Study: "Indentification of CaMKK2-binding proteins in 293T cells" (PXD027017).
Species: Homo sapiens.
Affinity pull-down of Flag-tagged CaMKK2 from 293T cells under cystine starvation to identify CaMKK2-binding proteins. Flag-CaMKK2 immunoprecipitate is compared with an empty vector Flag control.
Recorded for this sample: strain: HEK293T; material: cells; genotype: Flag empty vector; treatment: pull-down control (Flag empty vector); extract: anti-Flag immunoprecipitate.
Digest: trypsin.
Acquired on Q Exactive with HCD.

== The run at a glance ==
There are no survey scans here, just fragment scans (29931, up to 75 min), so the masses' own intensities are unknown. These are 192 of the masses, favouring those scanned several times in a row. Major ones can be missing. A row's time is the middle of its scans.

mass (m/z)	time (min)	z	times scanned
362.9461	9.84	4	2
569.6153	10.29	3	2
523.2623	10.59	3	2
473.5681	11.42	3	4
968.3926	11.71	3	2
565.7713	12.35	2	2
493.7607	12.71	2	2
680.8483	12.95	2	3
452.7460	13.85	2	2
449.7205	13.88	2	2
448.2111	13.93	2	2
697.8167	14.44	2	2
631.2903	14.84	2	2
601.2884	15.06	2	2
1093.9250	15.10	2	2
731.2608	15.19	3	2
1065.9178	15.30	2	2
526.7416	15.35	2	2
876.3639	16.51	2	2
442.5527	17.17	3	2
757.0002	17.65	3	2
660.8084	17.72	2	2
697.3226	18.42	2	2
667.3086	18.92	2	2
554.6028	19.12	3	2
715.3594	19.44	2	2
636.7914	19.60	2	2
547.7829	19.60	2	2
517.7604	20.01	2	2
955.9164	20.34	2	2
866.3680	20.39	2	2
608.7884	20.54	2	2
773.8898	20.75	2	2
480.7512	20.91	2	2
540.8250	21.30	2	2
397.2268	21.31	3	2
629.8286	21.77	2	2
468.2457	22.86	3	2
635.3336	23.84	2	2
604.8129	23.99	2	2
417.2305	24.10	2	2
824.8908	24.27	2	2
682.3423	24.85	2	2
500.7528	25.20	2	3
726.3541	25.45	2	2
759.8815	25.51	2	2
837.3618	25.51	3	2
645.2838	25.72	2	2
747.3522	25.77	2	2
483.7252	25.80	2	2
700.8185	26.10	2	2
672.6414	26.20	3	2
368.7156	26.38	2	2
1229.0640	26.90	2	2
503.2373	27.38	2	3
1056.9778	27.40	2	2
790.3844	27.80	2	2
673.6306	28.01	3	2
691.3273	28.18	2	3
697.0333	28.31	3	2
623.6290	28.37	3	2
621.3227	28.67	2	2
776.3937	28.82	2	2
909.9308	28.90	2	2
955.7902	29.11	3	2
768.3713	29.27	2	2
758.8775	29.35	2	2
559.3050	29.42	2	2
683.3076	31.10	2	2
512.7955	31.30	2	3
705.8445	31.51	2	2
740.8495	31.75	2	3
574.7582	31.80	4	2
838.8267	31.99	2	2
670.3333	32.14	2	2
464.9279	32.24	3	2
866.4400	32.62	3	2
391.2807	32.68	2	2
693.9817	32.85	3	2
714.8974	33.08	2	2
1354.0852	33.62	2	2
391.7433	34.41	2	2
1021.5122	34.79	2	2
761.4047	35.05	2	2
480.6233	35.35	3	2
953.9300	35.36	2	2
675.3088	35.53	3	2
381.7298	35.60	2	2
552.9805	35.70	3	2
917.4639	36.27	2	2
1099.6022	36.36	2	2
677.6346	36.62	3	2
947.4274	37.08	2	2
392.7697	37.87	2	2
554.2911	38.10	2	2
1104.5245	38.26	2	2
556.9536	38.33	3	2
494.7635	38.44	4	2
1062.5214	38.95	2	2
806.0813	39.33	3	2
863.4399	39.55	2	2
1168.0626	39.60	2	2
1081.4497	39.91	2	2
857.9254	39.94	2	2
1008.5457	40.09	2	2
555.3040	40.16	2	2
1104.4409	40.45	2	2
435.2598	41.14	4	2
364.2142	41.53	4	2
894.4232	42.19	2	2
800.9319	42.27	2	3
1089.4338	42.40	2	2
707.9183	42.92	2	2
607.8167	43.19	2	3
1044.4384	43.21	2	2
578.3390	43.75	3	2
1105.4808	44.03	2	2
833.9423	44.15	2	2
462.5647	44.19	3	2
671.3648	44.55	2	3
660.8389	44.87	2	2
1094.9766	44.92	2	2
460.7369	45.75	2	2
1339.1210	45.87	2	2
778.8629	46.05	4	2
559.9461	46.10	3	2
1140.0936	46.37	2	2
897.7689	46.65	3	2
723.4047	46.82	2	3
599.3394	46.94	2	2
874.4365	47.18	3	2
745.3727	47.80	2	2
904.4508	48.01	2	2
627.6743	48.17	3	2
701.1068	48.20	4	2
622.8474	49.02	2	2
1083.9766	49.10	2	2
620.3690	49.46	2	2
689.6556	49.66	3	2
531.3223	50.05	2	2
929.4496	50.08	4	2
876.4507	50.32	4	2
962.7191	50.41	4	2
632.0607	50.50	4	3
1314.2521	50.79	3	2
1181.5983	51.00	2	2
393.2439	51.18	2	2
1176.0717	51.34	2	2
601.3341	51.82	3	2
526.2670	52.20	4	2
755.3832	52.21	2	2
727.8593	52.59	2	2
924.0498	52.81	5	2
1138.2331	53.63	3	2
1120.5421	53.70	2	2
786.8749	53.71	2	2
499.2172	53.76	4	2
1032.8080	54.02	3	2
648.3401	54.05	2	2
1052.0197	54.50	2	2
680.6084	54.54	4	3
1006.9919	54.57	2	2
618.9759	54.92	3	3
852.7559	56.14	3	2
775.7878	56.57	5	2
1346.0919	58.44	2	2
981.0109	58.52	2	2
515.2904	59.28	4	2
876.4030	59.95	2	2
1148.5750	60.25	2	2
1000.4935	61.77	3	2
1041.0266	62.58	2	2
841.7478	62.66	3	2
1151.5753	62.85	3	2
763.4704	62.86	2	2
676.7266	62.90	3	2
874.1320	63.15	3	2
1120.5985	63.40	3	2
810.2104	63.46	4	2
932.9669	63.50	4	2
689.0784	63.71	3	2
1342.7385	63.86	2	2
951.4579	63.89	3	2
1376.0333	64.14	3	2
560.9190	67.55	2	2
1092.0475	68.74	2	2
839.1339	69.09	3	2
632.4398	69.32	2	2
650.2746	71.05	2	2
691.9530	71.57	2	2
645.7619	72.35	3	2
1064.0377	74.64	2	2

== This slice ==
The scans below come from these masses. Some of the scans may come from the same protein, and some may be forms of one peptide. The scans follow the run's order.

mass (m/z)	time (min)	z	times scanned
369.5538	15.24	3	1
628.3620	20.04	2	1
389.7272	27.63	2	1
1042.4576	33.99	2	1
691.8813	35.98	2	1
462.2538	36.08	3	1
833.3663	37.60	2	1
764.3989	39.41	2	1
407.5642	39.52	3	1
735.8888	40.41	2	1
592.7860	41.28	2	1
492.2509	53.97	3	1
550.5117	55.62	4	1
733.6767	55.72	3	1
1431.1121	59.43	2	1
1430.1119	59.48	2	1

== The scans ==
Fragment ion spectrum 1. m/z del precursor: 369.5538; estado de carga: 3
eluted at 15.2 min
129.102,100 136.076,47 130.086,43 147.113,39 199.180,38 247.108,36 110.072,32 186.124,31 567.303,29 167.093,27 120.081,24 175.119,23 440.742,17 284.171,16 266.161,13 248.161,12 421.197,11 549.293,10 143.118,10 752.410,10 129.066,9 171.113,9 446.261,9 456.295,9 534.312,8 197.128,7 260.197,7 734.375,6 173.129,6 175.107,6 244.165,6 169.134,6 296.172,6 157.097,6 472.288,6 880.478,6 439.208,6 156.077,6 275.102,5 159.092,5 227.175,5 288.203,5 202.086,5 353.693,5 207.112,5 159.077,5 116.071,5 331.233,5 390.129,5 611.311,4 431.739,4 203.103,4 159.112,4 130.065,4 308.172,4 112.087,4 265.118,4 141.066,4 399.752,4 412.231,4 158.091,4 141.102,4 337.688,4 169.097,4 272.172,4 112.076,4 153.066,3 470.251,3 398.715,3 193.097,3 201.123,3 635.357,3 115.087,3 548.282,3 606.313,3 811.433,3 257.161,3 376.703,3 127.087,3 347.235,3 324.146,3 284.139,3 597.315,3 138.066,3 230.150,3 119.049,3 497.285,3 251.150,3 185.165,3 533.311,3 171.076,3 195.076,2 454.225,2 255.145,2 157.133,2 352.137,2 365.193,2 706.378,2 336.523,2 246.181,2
Potential peptides: {"IIGAGKPWHK": "99%"}
Peaks accounted for: 147.113 (y(1) +K); 284.171 (y(2) +H); 470.251 (y(3) +W); 567.303 (y(4) +P); 412.231 (y(7)²⁺ +AGK); 880.478 (y(8) +G); 440.742 (y(8)²⁺); 497.285 (y(9)²⁺ +I); 227.175 (b(2) +II); 129.102 (y(1)-H2O); 130.086 (y(1)-NH3); 266.161 (y(2)-H2O); 549.293 (y(4)-H2O); 199.180 (a(2)); 257.161 (internal AGK); 421.197 (internal PWH); 110.072 (imm. H); 159.092 (imm. W)

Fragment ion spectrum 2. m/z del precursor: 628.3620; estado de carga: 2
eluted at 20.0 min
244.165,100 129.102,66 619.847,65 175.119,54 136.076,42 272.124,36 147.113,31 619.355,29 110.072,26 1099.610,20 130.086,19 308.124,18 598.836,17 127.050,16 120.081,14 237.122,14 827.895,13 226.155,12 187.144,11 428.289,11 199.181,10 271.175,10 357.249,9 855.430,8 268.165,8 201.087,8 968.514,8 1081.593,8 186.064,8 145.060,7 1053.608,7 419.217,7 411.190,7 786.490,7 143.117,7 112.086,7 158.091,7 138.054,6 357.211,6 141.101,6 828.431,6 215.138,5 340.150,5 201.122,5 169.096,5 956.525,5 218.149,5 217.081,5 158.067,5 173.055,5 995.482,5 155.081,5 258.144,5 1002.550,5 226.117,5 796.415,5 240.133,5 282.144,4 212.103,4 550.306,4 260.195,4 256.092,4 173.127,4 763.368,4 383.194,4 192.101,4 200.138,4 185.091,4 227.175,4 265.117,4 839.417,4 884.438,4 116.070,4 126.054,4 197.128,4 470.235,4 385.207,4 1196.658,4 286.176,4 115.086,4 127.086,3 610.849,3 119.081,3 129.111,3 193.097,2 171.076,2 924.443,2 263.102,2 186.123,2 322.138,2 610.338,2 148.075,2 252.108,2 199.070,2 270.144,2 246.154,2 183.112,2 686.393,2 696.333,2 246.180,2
Potential peptides: {"RPSEAQSVILR": "99%"}
Peaks accounted for: 175.119 (y(1) +R); 786.490 (y(7)); 1002.550 (y(9) +SE); 1099.610 (y(10) +P); 550.306 (y(10)²⁺); 470.235 (b(4)); 855.430 (b(8)); 968.514 (b(9) +I); 1081.593 (b(10) +L); 158.091 (y(1)-NH3); 271.175 (y(2)-NH3); 419.217 (b(8)-H2O²⁺); 129.111 (a(1)); 1053.608 (a(10)); 619.355 (prec-H2O²⁺); 619.847 (prec-NH3²⁺); 112.086 (imm. R-NH3)

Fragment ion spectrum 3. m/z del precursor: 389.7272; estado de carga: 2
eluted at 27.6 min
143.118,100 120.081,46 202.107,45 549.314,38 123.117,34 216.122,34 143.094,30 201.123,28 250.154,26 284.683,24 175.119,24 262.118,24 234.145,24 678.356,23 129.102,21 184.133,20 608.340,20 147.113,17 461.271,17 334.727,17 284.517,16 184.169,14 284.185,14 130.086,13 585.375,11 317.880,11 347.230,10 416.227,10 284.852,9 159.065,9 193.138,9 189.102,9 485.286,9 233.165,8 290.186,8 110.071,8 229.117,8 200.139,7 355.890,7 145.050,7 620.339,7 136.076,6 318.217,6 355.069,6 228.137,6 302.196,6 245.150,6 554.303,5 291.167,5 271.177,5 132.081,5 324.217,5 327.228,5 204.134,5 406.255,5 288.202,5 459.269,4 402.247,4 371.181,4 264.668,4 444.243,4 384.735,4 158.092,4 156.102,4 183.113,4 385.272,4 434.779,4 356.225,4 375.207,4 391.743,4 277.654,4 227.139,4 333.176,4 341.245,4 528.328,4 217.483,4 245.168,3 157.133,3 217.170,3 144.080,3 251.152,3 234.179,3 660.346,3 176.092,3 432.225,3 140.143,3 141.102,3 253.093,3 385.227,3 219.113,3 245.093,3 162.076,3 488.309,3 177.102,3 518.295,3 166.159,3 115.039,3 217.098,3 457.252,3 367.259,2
Potential peptides: {"AVFNLSK": "98%"}
Peaks accounted for: 147.113 (y(1) +K); 234.145 (y(2) +S); 347.230 (y(3) +L); 461.271 (y(4) +N); 608.340 (y(5) +F); 432.225 (b(4)); 129.102 (y(1)-H2O); 130.086 (y(1)-NH3); 444.243 (y(4)-NH3); 143.118 (a(2)); 290.186 (a(3)); 120.081 (imm. F)

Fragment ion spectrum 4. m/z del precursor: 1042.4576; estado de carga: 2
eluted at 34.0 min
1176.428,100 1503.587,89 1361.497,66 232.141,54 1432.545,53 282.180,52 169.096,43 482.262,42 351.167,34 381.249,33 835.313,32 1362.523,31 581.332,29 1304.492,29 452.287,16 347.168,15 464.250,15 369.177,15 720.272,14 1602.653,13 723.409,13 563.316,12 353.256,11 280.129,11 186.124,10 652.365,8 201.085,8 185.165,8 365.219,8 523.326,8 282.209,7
Potential peptides: {"EAPALVAAGGAPEDDEEDDGR": "99%"}
Peaks accounted for: 232.141 (y(2) +GR); 347.168 (y(3) +D); 720.272 (y(6) +EED); 835.313 (y(7) +D); 1176.428 (y(10) +PED); 1304.492 (y(12) +GA); 1361.497 (y(13) +G); 1432.545 (y(14) +A); 1503.587 (y(15) +A); 1602.653 (y(16) +V); 201.085 (b(2) +EA); 369.177 (b(4) +PA); 482.262 (b(5) +L); 581.332 (b(6) +V); 652.365 (b(7) +A); 723.409 (b(8) +A); 280.129 (b(3)-H2O); 351.167 (b(4)-H2O); 464.250 (b(5)-H2O); 563.316 (b(6)-H2O); 169.096 (internal AP); 282.180 (internal PAL); 381.249 (internal PALV); 452.287 (internal PALVA); 523.326 (internal PALVAA)

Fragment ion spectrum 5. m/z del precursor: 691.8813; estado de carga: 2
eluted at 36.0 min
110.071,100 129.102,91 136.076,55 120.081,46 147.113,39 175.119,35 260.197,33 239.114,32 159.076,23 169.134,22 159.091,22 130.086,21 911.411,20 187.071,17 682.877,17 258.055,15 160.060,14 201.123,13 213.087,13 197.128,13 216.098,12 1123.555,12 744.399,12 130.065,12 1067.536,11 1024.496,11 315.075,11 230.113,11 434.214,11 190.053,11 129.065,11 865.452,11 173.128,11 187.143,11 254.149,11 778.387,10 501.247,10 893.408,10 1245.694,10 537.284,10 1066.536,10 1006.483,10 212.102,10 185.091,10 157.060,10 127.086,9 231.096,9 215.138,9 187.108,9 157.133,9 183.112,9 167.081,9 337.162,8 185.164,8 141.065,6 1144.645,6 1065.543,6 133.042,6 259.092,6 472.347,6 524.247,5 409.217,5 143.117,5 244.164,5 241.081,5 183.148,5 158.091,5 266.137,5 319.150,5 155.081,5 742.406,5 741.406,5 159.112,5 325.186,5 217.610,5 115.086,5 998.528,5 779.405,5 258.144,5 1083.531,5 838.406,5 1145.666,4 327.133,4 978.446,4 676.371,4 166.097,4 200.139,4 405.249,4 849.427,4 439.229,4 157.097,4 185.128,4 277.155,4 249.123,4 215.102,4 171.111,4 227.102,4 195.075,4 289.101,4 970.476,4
Potential peptides: {"HTEVETVDLVLK": "99%"}
Peaks accounted for: 147.113 (y(1) +K); 260.197 (y(2) +L); 472.347 (y(4) +LV); 1144.645 (y(10)); 1245.694 (y(11) +T); 239.114 (b(2) +HT); 911.411 (b(8)); 1024.496 (b(9) +L); 1123.555 (b(10) +V); 129.102 (y(1)-H2O); 130.086 (y(1)-NH3); 893.408 (b(8)-H2O); 1006.483 (b(9)-H2O); 682.877 (prec-H2O²⁺); 110.071 (imm. H)

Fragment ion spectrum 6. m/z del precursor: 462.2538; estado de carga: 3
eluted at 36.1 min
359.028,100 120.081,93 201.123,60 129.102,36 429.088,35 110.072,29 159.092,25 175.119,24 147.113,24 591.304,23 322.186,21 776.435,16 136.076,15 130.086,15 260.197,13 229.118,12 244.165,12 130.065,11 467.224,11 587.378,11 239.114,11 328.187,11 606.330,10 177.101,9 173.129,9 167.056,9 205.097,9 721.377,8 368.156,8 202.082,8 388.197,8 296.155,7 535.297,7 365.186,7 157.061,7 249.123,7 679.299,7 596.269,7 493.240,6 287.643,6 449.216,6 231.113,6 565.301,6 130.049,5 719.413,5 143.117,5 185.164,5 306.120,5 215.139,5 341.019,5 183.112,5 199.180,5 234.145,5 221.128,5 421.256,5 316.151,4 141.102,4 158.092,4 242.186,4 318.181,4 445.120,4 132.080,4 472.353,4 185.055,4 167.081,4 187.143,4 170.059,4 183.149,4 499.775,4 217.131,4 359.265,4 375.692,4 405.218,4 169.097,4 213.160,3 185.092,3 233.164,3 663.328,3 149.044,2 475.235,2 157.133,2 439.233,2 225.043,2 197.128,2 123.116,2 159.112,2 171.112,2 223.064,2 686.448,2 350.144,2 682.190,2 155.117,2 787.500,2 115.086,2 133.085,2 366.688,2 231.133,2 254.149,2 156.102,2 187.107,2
Potential peptides: {"HTEVETVDLVLK isolated at M+2": "90%"}
Peaks accounted for: 147.113 (y(1) +K); 260.197 (y(2) +L); 359.265 (y(3) +V); 472.353 (y(4) +L); 587.378 (y(5) +D); 686.448 (y(6) +V); 787.500 (y(7) +T); 239.114 (b(2) +HT); 368.156 (b(3) +E); 467.224 (b(4) +V); 596.269 (b(5) +E); 129.102 (y(1)-H2O); 130.086 (y(1)-NH3); 242.186 (y(2)-H2O); 350.144 (b(3)-H2O); 449.216 (b(4)-H2O); 679.299 (b(6)-H2O); 439.233 (a(4)); 110.072 (imm. H)

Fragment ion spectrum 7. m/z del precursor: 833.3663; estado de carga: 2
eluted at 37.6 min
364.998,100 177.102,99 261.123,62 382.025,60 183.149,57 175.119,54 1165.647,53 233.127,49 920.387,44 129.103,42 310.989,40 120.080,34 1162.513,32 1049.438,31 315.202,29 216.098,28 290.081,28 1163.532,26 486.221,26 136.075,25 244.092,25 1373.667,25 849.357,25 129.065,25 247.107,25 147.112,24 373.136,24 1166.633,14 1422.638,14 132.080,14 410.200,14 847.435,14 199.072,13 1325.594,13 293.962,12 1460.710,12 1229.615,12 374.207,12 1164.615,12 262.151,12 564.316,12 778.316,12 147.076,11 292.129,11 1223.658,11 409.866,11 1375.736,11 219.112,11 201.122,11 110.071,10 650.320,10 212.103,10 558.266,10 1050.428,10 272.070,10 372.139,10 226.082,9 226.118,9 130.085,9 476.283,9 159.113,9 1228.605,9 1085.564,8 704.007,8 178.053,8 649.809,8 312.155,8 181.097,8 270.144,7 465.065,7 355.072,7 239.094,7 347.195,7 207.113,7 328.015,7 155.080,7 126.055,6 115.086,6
Potential peptides: {"NEPYLEAAC(+57.02)NDVDR": "99%"}
Peaks accounted for: 175.119 (y(1) +R); 778.316 (y(6)); 849.357 (y(7) +A); 920.387 (y(8) +A); 1049.438 (y(9) +E); 1162.513 (y(10) +L); 1325.594 (y(11) +Y); 1422.638 (y(12) +P); 244.092 (b(2) +NE); 486.221 (y(4)-H2O); 226.082 (b(2)-H2O); 216.098 (a(2)); 374.207 (internal PYL); 136.075 (imm. Y)

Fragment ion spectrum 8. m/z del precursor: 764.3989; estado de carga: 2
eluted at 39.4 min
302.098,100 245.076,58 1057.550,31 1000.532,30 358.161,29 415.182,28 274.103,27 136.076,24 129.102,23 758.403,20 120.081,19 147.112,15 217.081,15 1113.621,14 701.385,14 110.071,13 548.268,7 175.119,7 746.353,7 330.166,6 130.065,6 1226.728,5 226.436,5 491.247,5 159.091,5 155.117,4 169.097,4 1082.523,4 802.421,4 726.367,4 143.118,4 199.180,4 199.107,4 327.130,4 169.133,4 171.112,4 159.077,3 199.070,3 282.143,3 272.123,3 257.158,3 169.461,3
Potential peptides: {"(+57.02)-DEILPTTPISEQK": "50%", "D(+57.02)EILPTTPISEQK": "10%", "DE(+57.02)ILPTTPISEQK": "10%", "something else": "30%"}
Peaks accounted for, taking the likeliest candidate: 147.112 (y(1) +K); 491.247 (y(4) +SEQ); 701.385 (y(6) +PI); 802.421 (y(7) +T); 1000.532 (y(9) +PT); 1113.621 (y(10) +L); 302.098 (b(2) +(+57.02)-DE); 415.182 (b(3) +I); 726.367 (b(6) +LPT); 129.102 (y(1)-H2O); 274.103 (a(2)); 171.112 (internal PT-CO); 199.070 (internal SE-H2O); 199.107 (internal PT); 217.081 (internal SE); 330.166 (internal ISE)

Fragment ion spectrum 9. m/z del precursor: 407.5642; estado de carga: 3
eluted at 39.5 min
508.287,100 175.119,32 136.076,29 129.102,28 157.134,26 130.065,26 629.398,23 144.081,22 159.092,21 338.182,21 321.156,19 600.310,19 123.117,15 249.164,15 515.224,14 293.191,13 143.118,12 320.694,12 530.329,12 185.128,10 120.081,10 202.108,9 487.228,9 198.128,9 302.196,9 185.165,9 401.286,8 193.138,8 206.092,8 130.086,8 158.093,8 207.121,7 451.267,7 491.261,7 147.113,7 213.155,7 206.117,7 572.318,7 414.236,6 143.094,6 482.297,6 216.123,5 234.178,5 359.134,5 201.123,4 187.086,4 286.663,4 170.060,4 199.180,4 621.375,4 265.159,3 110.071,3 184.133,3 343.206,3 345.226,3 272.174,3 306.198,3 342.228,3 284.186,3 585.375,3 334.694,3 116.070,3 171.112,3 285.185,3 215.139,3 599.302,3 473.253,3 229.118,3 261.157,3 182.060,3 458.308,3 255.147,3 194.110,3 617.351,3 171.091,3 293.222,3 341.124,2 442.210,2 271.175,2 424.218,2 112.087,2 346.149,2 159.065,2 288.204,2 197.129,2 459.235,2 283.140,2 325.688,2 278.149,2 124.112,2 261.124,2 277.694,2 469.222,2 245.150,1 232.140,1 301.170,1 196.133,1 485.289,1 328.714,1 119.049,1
Potential peptides: {"IKGDWIGLYR": "95%"}
Peaks accounted for: 175.119 (y(1) +R); 338.182 (y(2) +Y); 451.267 (y(3) +L); 508.287 (y(4) +G); 621.375 (y(5) +I); 414.236 (b(4)); 600.310 (b(5) +W); 158.093 (y(1)-NH3); 321.156 (y(2)-NH3); 491.261 (y(4)-NH3); 572.318 (a(5)); 359.134 (internal GDW); 487.228 (internal KGDW); 112.087 (imm. R-NH3); 136.076 (imm. Y); 159.092 (imm. W)

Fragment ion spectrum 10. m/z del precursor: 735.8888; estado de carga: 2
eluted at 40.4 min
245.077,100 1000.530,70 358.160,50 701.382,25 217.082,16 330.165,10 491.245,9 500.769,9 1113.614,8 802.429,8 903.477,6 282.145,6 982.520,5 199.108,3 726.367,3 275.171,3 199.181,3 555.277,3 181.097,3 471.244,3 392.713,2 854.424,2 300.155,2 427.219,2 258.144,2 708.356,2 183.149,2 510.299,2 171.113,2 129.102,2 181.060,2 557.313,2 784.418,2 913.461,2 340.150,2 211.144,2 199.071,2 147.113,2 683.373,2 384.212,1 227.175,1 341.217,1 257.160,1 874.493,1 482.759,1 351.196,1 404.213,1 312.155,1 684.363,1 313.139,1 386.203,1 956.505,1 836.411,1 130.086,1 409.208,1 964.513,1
Potential peptides: {"DEILPTTPISEQK": "99%"}
Peaks accounted for: 147.113 (y(1) +K); 275.171 (y(2) +Q); 404.213 (y(3) +E); 491.245 (y(4) +S); 701.382 (y(6) +PI); 351.196 (y(6)²⁺); 802.429 (y(7) +T); 903.477 (y(8) +T); 1000.530 (y(9) +P); 500.769 (y(9)²⁺); 1113.614 (y(10) +L); 557.313 (y(10)²⁺); 245.077 (b(2) +DE); 358.160 (b(3) +I); 471.244 (b(4) +L); 129.102 (y(1)-H2O); 130.086 (y(1)-NH3); 257.160 (y(2)-H2O); 258.144 (y(2)-NH3); 386.203 (y(3)-H2O); 683.373 (y(6)-H2O); 784.418 (y(7)-H2O); 392.713 (y(7)-H2O²⁺); 982.520 (y(9)-H2O); 340.150 (b(3)-H2O); 217.082 (a(2)); 330.165 (a(3)); 171.113 (internal PT-CO); 181.097 (internal PT-H2O); 183.149 (internal LP-CO); 199.108 (internal PT); 199.181 (internal IL-CO); 211.144 (internal LP); 227.175 (internal IL); 282.145 (internal PTT-H2O); 300.155 (internal PTT); 427.219 (internal PISE); 555.277 (internal PISEQ)

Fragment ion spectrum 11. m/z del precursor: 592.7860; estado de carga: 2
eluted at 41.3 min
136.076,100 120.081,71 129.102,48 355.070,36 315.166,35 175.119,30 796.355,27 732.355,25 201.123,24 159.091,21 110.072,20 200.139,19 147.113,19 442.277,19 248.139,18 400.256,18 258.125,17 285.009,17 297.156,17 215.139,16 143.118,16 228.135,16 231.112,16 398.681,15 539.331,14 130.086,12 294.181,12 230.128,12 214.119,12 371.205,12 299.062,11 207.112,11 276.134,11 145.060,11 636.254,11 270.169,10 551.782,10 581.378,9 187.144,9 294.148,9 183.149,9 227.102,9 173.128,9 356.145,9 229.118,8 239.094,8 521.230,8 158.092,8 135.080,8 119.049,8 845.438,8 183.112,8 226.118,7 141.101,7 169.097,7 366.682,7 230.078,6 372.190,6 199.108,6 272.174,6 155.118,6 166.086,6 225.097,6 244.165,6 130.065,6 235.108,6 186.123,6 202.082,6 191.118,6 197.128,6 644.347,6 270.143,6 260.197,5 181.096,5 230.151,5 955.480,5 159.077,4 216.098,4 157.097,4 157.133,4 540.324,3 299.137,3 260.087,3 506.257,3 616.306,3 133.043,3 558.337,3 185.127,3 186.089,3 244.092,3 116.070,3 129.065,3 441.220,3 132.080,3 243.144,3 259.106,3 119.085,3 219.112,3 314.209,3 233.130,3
Potential peptides: {"QFLPEEFM(+15.99)K": "99%"}
Peaks accounted for: 147.113 (y(1) +K); 294.148 (y(2) +M(+15.99)); 441.220 (y(3) +F); 796.355 (y(6) +PEE); 398.681 (y(6)²⁺); 276.134 (b(2) +QF); 129.102 (y(1)-H2O); 130.086 (y(1)-NH3); 230.151 (y(2)-CH4SO); 506.257 (y(4)-CH4SO); 732.355 (y(6)-CH4SO); 366.682 (y(6)-CH4SO²⁺); 845.438 (y(7)-CH4SO); 258.125 (b(2)-H2O); 259.106 (b(2)-NH3); 371.205 (b(3)-H2O); 372.190 (b(3)-NH3); 248.139 (a(2)); 120.081 (imm. F)

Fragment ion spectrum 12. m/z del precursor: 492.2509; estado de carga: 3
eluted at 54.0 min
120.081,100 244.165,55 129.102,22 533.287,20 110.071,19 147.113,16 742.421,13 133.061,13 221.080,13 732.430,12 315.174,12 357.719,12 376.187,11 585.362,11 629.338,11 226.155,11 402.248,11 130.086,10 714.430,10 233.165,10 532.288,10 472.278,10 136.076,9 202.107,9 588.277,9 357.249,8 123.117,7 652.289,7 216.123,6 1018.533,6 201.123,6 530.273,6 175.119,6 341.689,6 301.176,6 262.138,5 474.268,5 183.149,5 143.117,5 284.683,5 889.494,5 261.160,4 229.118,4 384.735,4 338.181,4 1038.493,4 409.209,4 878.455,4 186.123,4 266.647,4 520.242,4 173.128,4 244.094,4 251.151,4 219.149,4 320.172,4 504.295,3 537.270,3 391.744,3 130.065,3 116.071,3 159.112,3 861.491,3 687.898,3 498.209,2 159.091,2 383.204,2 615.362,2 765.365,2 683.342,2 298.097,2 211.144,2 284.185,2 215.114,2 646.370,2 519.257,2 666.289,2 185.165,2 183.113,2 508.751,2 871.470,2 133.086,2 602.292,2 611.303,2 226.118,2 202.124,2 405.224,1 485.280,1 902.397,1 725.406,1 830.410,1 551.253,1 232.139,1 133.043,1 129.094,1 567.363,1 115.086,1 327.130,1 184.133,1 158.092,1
Potential peptides: {"VSLHC(+57.02)LLDQFDK": "99%"}
Peaks accounted for: 147.113 (y(1) +K); 262.138 (y(2) +D); 409.209 (y(3) +F); 537.270 (y(4) +Q); 652.289 (y(5) +D); 765.365 (y(6) +L); 878.455 (y(7) +L); 1038.493 (y(8) +C(+57.02)); 588.277 (y(9)²⁺ +H); 129.102 (y(1)-H2O); 130.086 (y(1)-NH3); 519.257 (y(4)-H2O); 520.242 (y(4)-NH3); 159.112 (a(2)); 320.172 (internal SLH-H2O); 338.181 (internal SLH); 498.209 (internal SLHC(+57.02)); 110.071 (imm. H); 120.081 (imm. F); 133.043 (imm. C(cam))

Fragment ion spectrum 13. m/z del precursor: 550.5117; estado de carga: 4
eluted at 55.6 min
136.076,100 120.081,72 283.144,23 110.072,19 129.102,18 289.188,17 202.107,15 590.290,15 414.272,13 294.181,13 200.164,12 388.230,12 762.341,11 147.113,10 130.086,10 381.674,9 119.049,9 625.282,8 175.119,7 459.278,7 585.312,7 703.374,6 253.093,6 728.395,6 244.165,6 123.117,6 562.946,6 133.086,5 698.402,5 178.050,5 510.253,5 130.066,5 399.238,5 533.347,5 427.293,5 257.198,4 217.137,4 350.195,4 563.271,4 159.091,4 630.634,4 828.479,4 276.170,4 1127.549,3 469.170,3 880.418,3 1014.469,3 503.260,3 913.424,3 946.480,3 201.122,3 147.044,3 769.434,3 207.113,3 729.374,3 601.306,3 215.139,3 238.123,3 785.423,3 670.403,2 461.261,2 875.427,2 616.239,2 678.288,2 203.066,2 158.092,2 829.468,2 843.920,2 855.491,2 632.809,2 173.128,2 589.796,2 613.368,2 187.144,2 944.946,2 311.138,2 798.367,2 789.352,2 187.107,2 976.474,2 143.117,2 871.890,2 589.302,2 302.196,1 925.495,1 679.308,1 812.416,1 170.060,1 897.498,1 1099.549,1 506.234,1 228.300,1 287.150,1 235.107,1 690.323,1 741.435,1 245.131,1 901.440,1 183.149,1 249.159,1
Potential peptides: {"YFSDFRPYFTIHDSEFK": "99%"}
Peaks accounted for: 147.113 (y(1) +K); 294.181 (y(2) +F); 510.253 (y(4) +SE); 625.282 (y(5) +D); 762.341 (y(6) +H); 381.674 (y(6)²⁺); 875.427 (y(7) +I); 976.474 (y(8) +T); 843.920 (y(13)²⁺); 562.946 (y(13)³⁺); 944.946 (y(15)²⁺ +SD); 311.138 (b(2) +YF); 913.424 (b(7)); 129.102 (y(1)-H2O); 130.086 (y(1)-NH3); 276.170 (y(2)-H2O); 283.144 (a(2)); 187.144 (internal TI-CO); 203.066 (internal SD); 207.113 (internal FS-CO); 215.139 (internal TI); 235.107 (internal FS); 253.093 (internal HD); 469.170 (internal HDSE); 506.234 (internal SDFR); 110.072 (imm. H); 120.081 (imm. F); 136.076 (imm. Y)

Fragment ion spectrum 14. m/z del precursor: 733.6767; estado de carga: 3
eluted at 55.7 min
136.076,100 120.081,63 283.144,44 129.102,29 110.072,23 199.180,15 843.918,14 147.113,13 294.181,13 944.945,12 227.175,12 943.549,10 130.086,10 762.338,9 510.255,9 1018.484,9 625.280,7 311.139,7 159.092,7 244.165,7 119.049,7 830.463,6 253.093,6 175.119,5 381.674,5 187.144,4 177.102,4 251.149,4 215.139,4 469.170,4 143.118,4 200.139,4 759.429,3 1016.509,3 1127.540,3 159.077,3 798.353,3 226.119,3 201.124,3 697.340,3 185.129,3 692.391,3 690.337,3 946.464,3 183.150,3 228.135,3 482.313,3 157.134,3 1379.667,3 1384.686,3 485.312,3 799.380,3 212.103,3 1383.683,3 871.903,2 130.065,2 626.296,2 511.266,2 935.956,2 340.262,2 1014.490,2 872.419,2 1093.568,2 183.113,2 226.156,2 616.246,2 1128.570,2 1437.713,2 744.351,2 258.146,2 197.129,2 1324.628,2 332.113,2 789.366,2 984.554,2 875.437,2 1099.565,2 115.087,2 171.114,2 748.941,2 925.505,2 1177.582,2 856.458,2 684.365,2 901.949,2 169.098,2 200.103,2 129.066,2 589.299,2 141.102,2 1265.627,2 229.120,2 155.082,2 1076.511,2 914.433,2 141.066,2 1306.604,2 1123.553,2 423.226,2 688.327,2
The same neutral mass as scan 13, in a different charge state and at about the same time. The peaks in common include that scan's y(2), y(4), y(5), y(6), y(6)²⁺, y(7), y(13)²⁺ and y(15)²⁺.
Potential peptides: {"YFSDFRPYFTIHDSEFK": "99%"}
Peaks accounted for: 147.113 (y(1) +K); 294.181 (y(2) +F); 423.226 (y(3) +E); 510.255 (y(4) +S); 625.280 (y(5) +D); 762.338 (y(6) +H); 381.674 (y(6)²⁺); 875.437 (y(7) +I); 1123.553 (y(9) +FT); 843.918 (y(13)²⁺); 944.945 (y(15)²⁺ +SD); 1018.484 (y(16)²⁺ +F); 311.139 (b(2) +YF); 129.102 (y(1)-H2O); 130.086 (y(1)-NH3); 935.956 (y(15)-H2O²⁺); 798.353 (b(6)-H2O); 1306.604 (b(10)-H2O); 283.144 (a(2)); 187.144 (internal TI-CO); 197.129 (internal TI-H2O); 215.139 (internal TI); 251.149 (internal IH); 253.093 (internal HD); 469.170 (internal HDSE); 110.072 (imm. H); 120.081 (imm. F); 136.076 (imm. Y)

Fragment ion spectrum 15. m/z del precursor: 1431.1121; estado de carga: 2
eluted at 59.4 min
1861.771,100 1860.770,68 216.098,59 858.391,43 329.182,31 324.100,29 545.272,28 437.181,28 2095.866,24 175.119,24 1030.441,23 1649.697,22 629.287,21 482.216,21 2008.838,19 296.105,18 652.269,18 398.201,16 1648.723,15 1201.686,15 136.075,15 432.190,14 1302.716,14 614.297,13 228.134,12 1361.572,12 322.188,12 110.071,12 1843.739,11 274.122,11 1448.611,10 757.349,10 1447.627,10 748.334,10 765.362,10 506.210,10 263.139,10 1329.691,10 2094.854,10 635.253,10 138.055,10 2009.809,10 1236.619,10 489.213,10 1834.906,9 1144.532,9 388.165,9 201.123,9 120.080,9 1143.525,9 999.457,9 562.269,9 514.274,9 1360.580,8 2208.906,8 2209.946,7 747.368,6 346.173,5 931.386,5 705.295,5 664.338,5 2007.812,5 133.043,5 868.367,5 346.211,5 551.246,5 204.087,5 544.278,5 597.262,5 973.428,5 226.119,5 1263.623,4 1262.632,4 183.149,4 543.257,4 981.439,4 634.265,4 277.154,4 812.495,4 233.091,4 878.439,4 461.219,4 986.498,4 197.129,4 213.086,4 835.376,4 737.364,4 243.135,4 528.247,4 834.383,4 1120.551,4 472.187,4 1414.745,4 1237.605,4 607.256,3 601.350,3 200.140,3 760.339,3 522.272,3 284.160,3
Potential peptides: {"TNIC(+57.02)YLSFPDSN(+0.98)SGC(+57.02)LGDTQFC(+57.02)FR isolated at M+1": "70%", "TNIC(+57.02)YLSFPDSNSGC(+57.02)LGDTQFC(+57.02)FR isolated at M+2": "15%"}
Peaks accounted for, taking the likeliest candidate: 175.119 (y(1) +R); 322.188 (y(2) +F); 482.216 (y(3) +C(+57.02)); 629.287 (y(4) +F); 757.349 (y(5) +Q); 858.391 (y(6) +T); 973.428 (y(7) +D); 1030.441 (y(8) +G); 1143.525 (y(9) +L); 1360.580 (y(11) +GC(+57.02)); 1447.627 (y(12) +S); 1649.697 (y(14) +SN(+0.98)); 1861.771 (y(16) +PD); 931.386 (y(16)²⁺); 2008.838 (y(17) +F); 2095.866 (y(18) +S); 2208.906 (y(19) +L); 216.098 (b(2) +TN); 329.182 (b(3) +I); 489.213 (b(4) +C(+57.02)); 652.269 (b(5) +Y); 765.362 (b(6) +L); 999.457 (b(8) +SF); 1843.739 (y(16)-H2O); 472.187 (b(4)-NH3); 634.265 (b(5)-H2O); 635.253 (b(5)-NH3); 748.334 (b(6)-NH3); 834.383 (b(7)-H2O); 835.376 (b(7)-NH3); 981.439 (b(8)-H2O); 461.219 (a(4)); 737.364 (a(6)); 200.140 (internal NI-CO); 201.123 (internal LS); 213.086 (internal PD); 228.134 (internal NI); 274.122 (internal IC(+57.02)); 277.154 (internal YL); 296.105 (internal C(+57.02)Y-CO); 324.100 (internal C(+57.02)Y); 388.165 (internal NIC(+57.02)); 120.080 (imm. F); 133.043 (imm. C(cam)); 136.075 (imm. Y); 1144.532 (y(9)+i); 1361.572 (y(11)+i)

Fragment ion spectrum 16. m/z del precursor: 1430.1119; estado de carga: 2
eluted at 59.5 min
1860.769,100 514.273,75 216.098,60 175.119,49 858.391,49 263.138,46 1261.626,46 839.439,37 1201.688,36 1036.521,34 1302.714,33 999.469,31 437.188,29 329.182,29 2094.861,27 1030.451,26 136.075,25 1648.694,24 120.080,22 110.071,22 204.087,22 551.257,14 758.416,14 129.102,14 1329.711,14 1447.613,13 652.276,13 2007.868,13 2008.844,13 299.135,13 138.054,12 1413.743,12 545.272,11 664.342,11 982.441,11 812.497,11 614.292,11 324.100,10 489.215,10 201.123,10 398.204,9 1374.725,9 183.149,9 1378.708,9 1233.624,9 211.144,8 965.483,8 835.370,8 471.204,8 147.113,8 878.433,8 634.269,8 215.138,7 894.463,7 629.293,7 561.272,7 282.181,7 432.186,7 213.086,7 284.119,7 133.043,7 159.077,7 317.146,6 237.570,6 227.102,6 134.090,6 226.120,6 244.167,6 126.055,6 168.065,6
Potential peptides: {"TNIC(+57.02)YLSFPDSNSGC(+57.02)LGDTQFC(+57.02)FR": "99%"}
Peaks accounted for: 175.119 (y(1) +R); 629.293 (y(4) +FC(+57.02)F); 858.391 (y(6) +TQ); 1030.451 (y(8) +GD); 1447.613 (y(12)); 1648.694 (y(14) +SN); 1860.769 (y(16) +PD); 2007.868 (y(17) +F); 2094.861 (y(18) +S); 216.098 (b(2) +TN); 329.182 (b(3) +I); 489.215 (b(4) +C(+57.02)); 652.276 (b(5) +Y); 999.469 (b(8) +LSF); 471.204 (b(4)-H2O); 634.269 (b(5)-H2O); 835.370 (b(7)-NH3); 982.441 (b(8)-NH3); 201.123 (internal LS); 213.086 (internal PD); 324.100 (internal C(+57.02)Y); 437.188 (internal IC(+57.02)Y); 120.080 (imm. F); 133.043 (imm. C(cam)); 136.075 (imm. Y)

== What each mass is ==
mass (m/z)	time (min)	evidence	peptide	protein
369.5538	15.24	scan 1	IIGAGKPWHK	CSRP2
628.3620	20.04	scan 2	RPSEAQSVILR	DENND6A
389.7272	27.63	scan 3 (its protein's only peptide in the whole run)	AVFNLSK	CYP4Z1 (or a close relative) (rests on one peptide)
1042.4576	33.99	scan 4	EAPALVAAGGAPEDDEEDDGR	DENND6A
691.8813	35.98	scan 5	HTEVETVDLVLK	DENND6A
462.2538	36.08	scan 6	HTEVETVDLVLK isolated at M+2	DENND6A
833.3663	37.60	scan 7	NEPYLEAAC(+57.02)NDVDR	DENND6A
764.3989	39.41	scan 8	(+57.02)-DEILPTTPISEQK (uncertain)	RPS3, if the peptide is right
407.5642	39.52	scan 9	IKGDWIGLYR	DENND6A (or a close relative)
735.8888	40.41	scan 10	DEILPTTPISEQK	RPS3
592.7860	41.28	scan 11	QFLPEEFM(+15.99)K	DENND6A
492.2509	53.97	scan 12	VSLHC(+57.02)LLDQFDK	DENND6A
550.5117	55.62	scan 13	YFSDFRPYFTIHDSEFK	DENND6A
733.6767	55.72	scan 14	YFSDFRPYFTIHDSEFK	DENND6A
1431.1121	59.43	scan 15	TNIC(+57.02)YLSFPDSN(+0.98)SGC(+57.02)LGDTQFC(+57.02)FR isolated at M+1 (uncertain)	DENND6A
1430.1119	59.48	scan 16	TNIC(+57.02)YLSFPDSNSGC(+57.02)LGDTQFC(+57.02)FR	DENND6A

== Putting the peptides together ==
- Scans 2, 4, 5, 6, 7, 9, 11, 12, 13, 14, 15 and 16: 9 peptides of Protein DENND6A (DENND6A, Q8IWF6). These scans cover residues 28-48, 94-117, 126-137, 200-213, 321-337, 427-437, 476-484, 497-506 and 549-560 of its 608 residues. 1 of the peptides could also come from a close relative.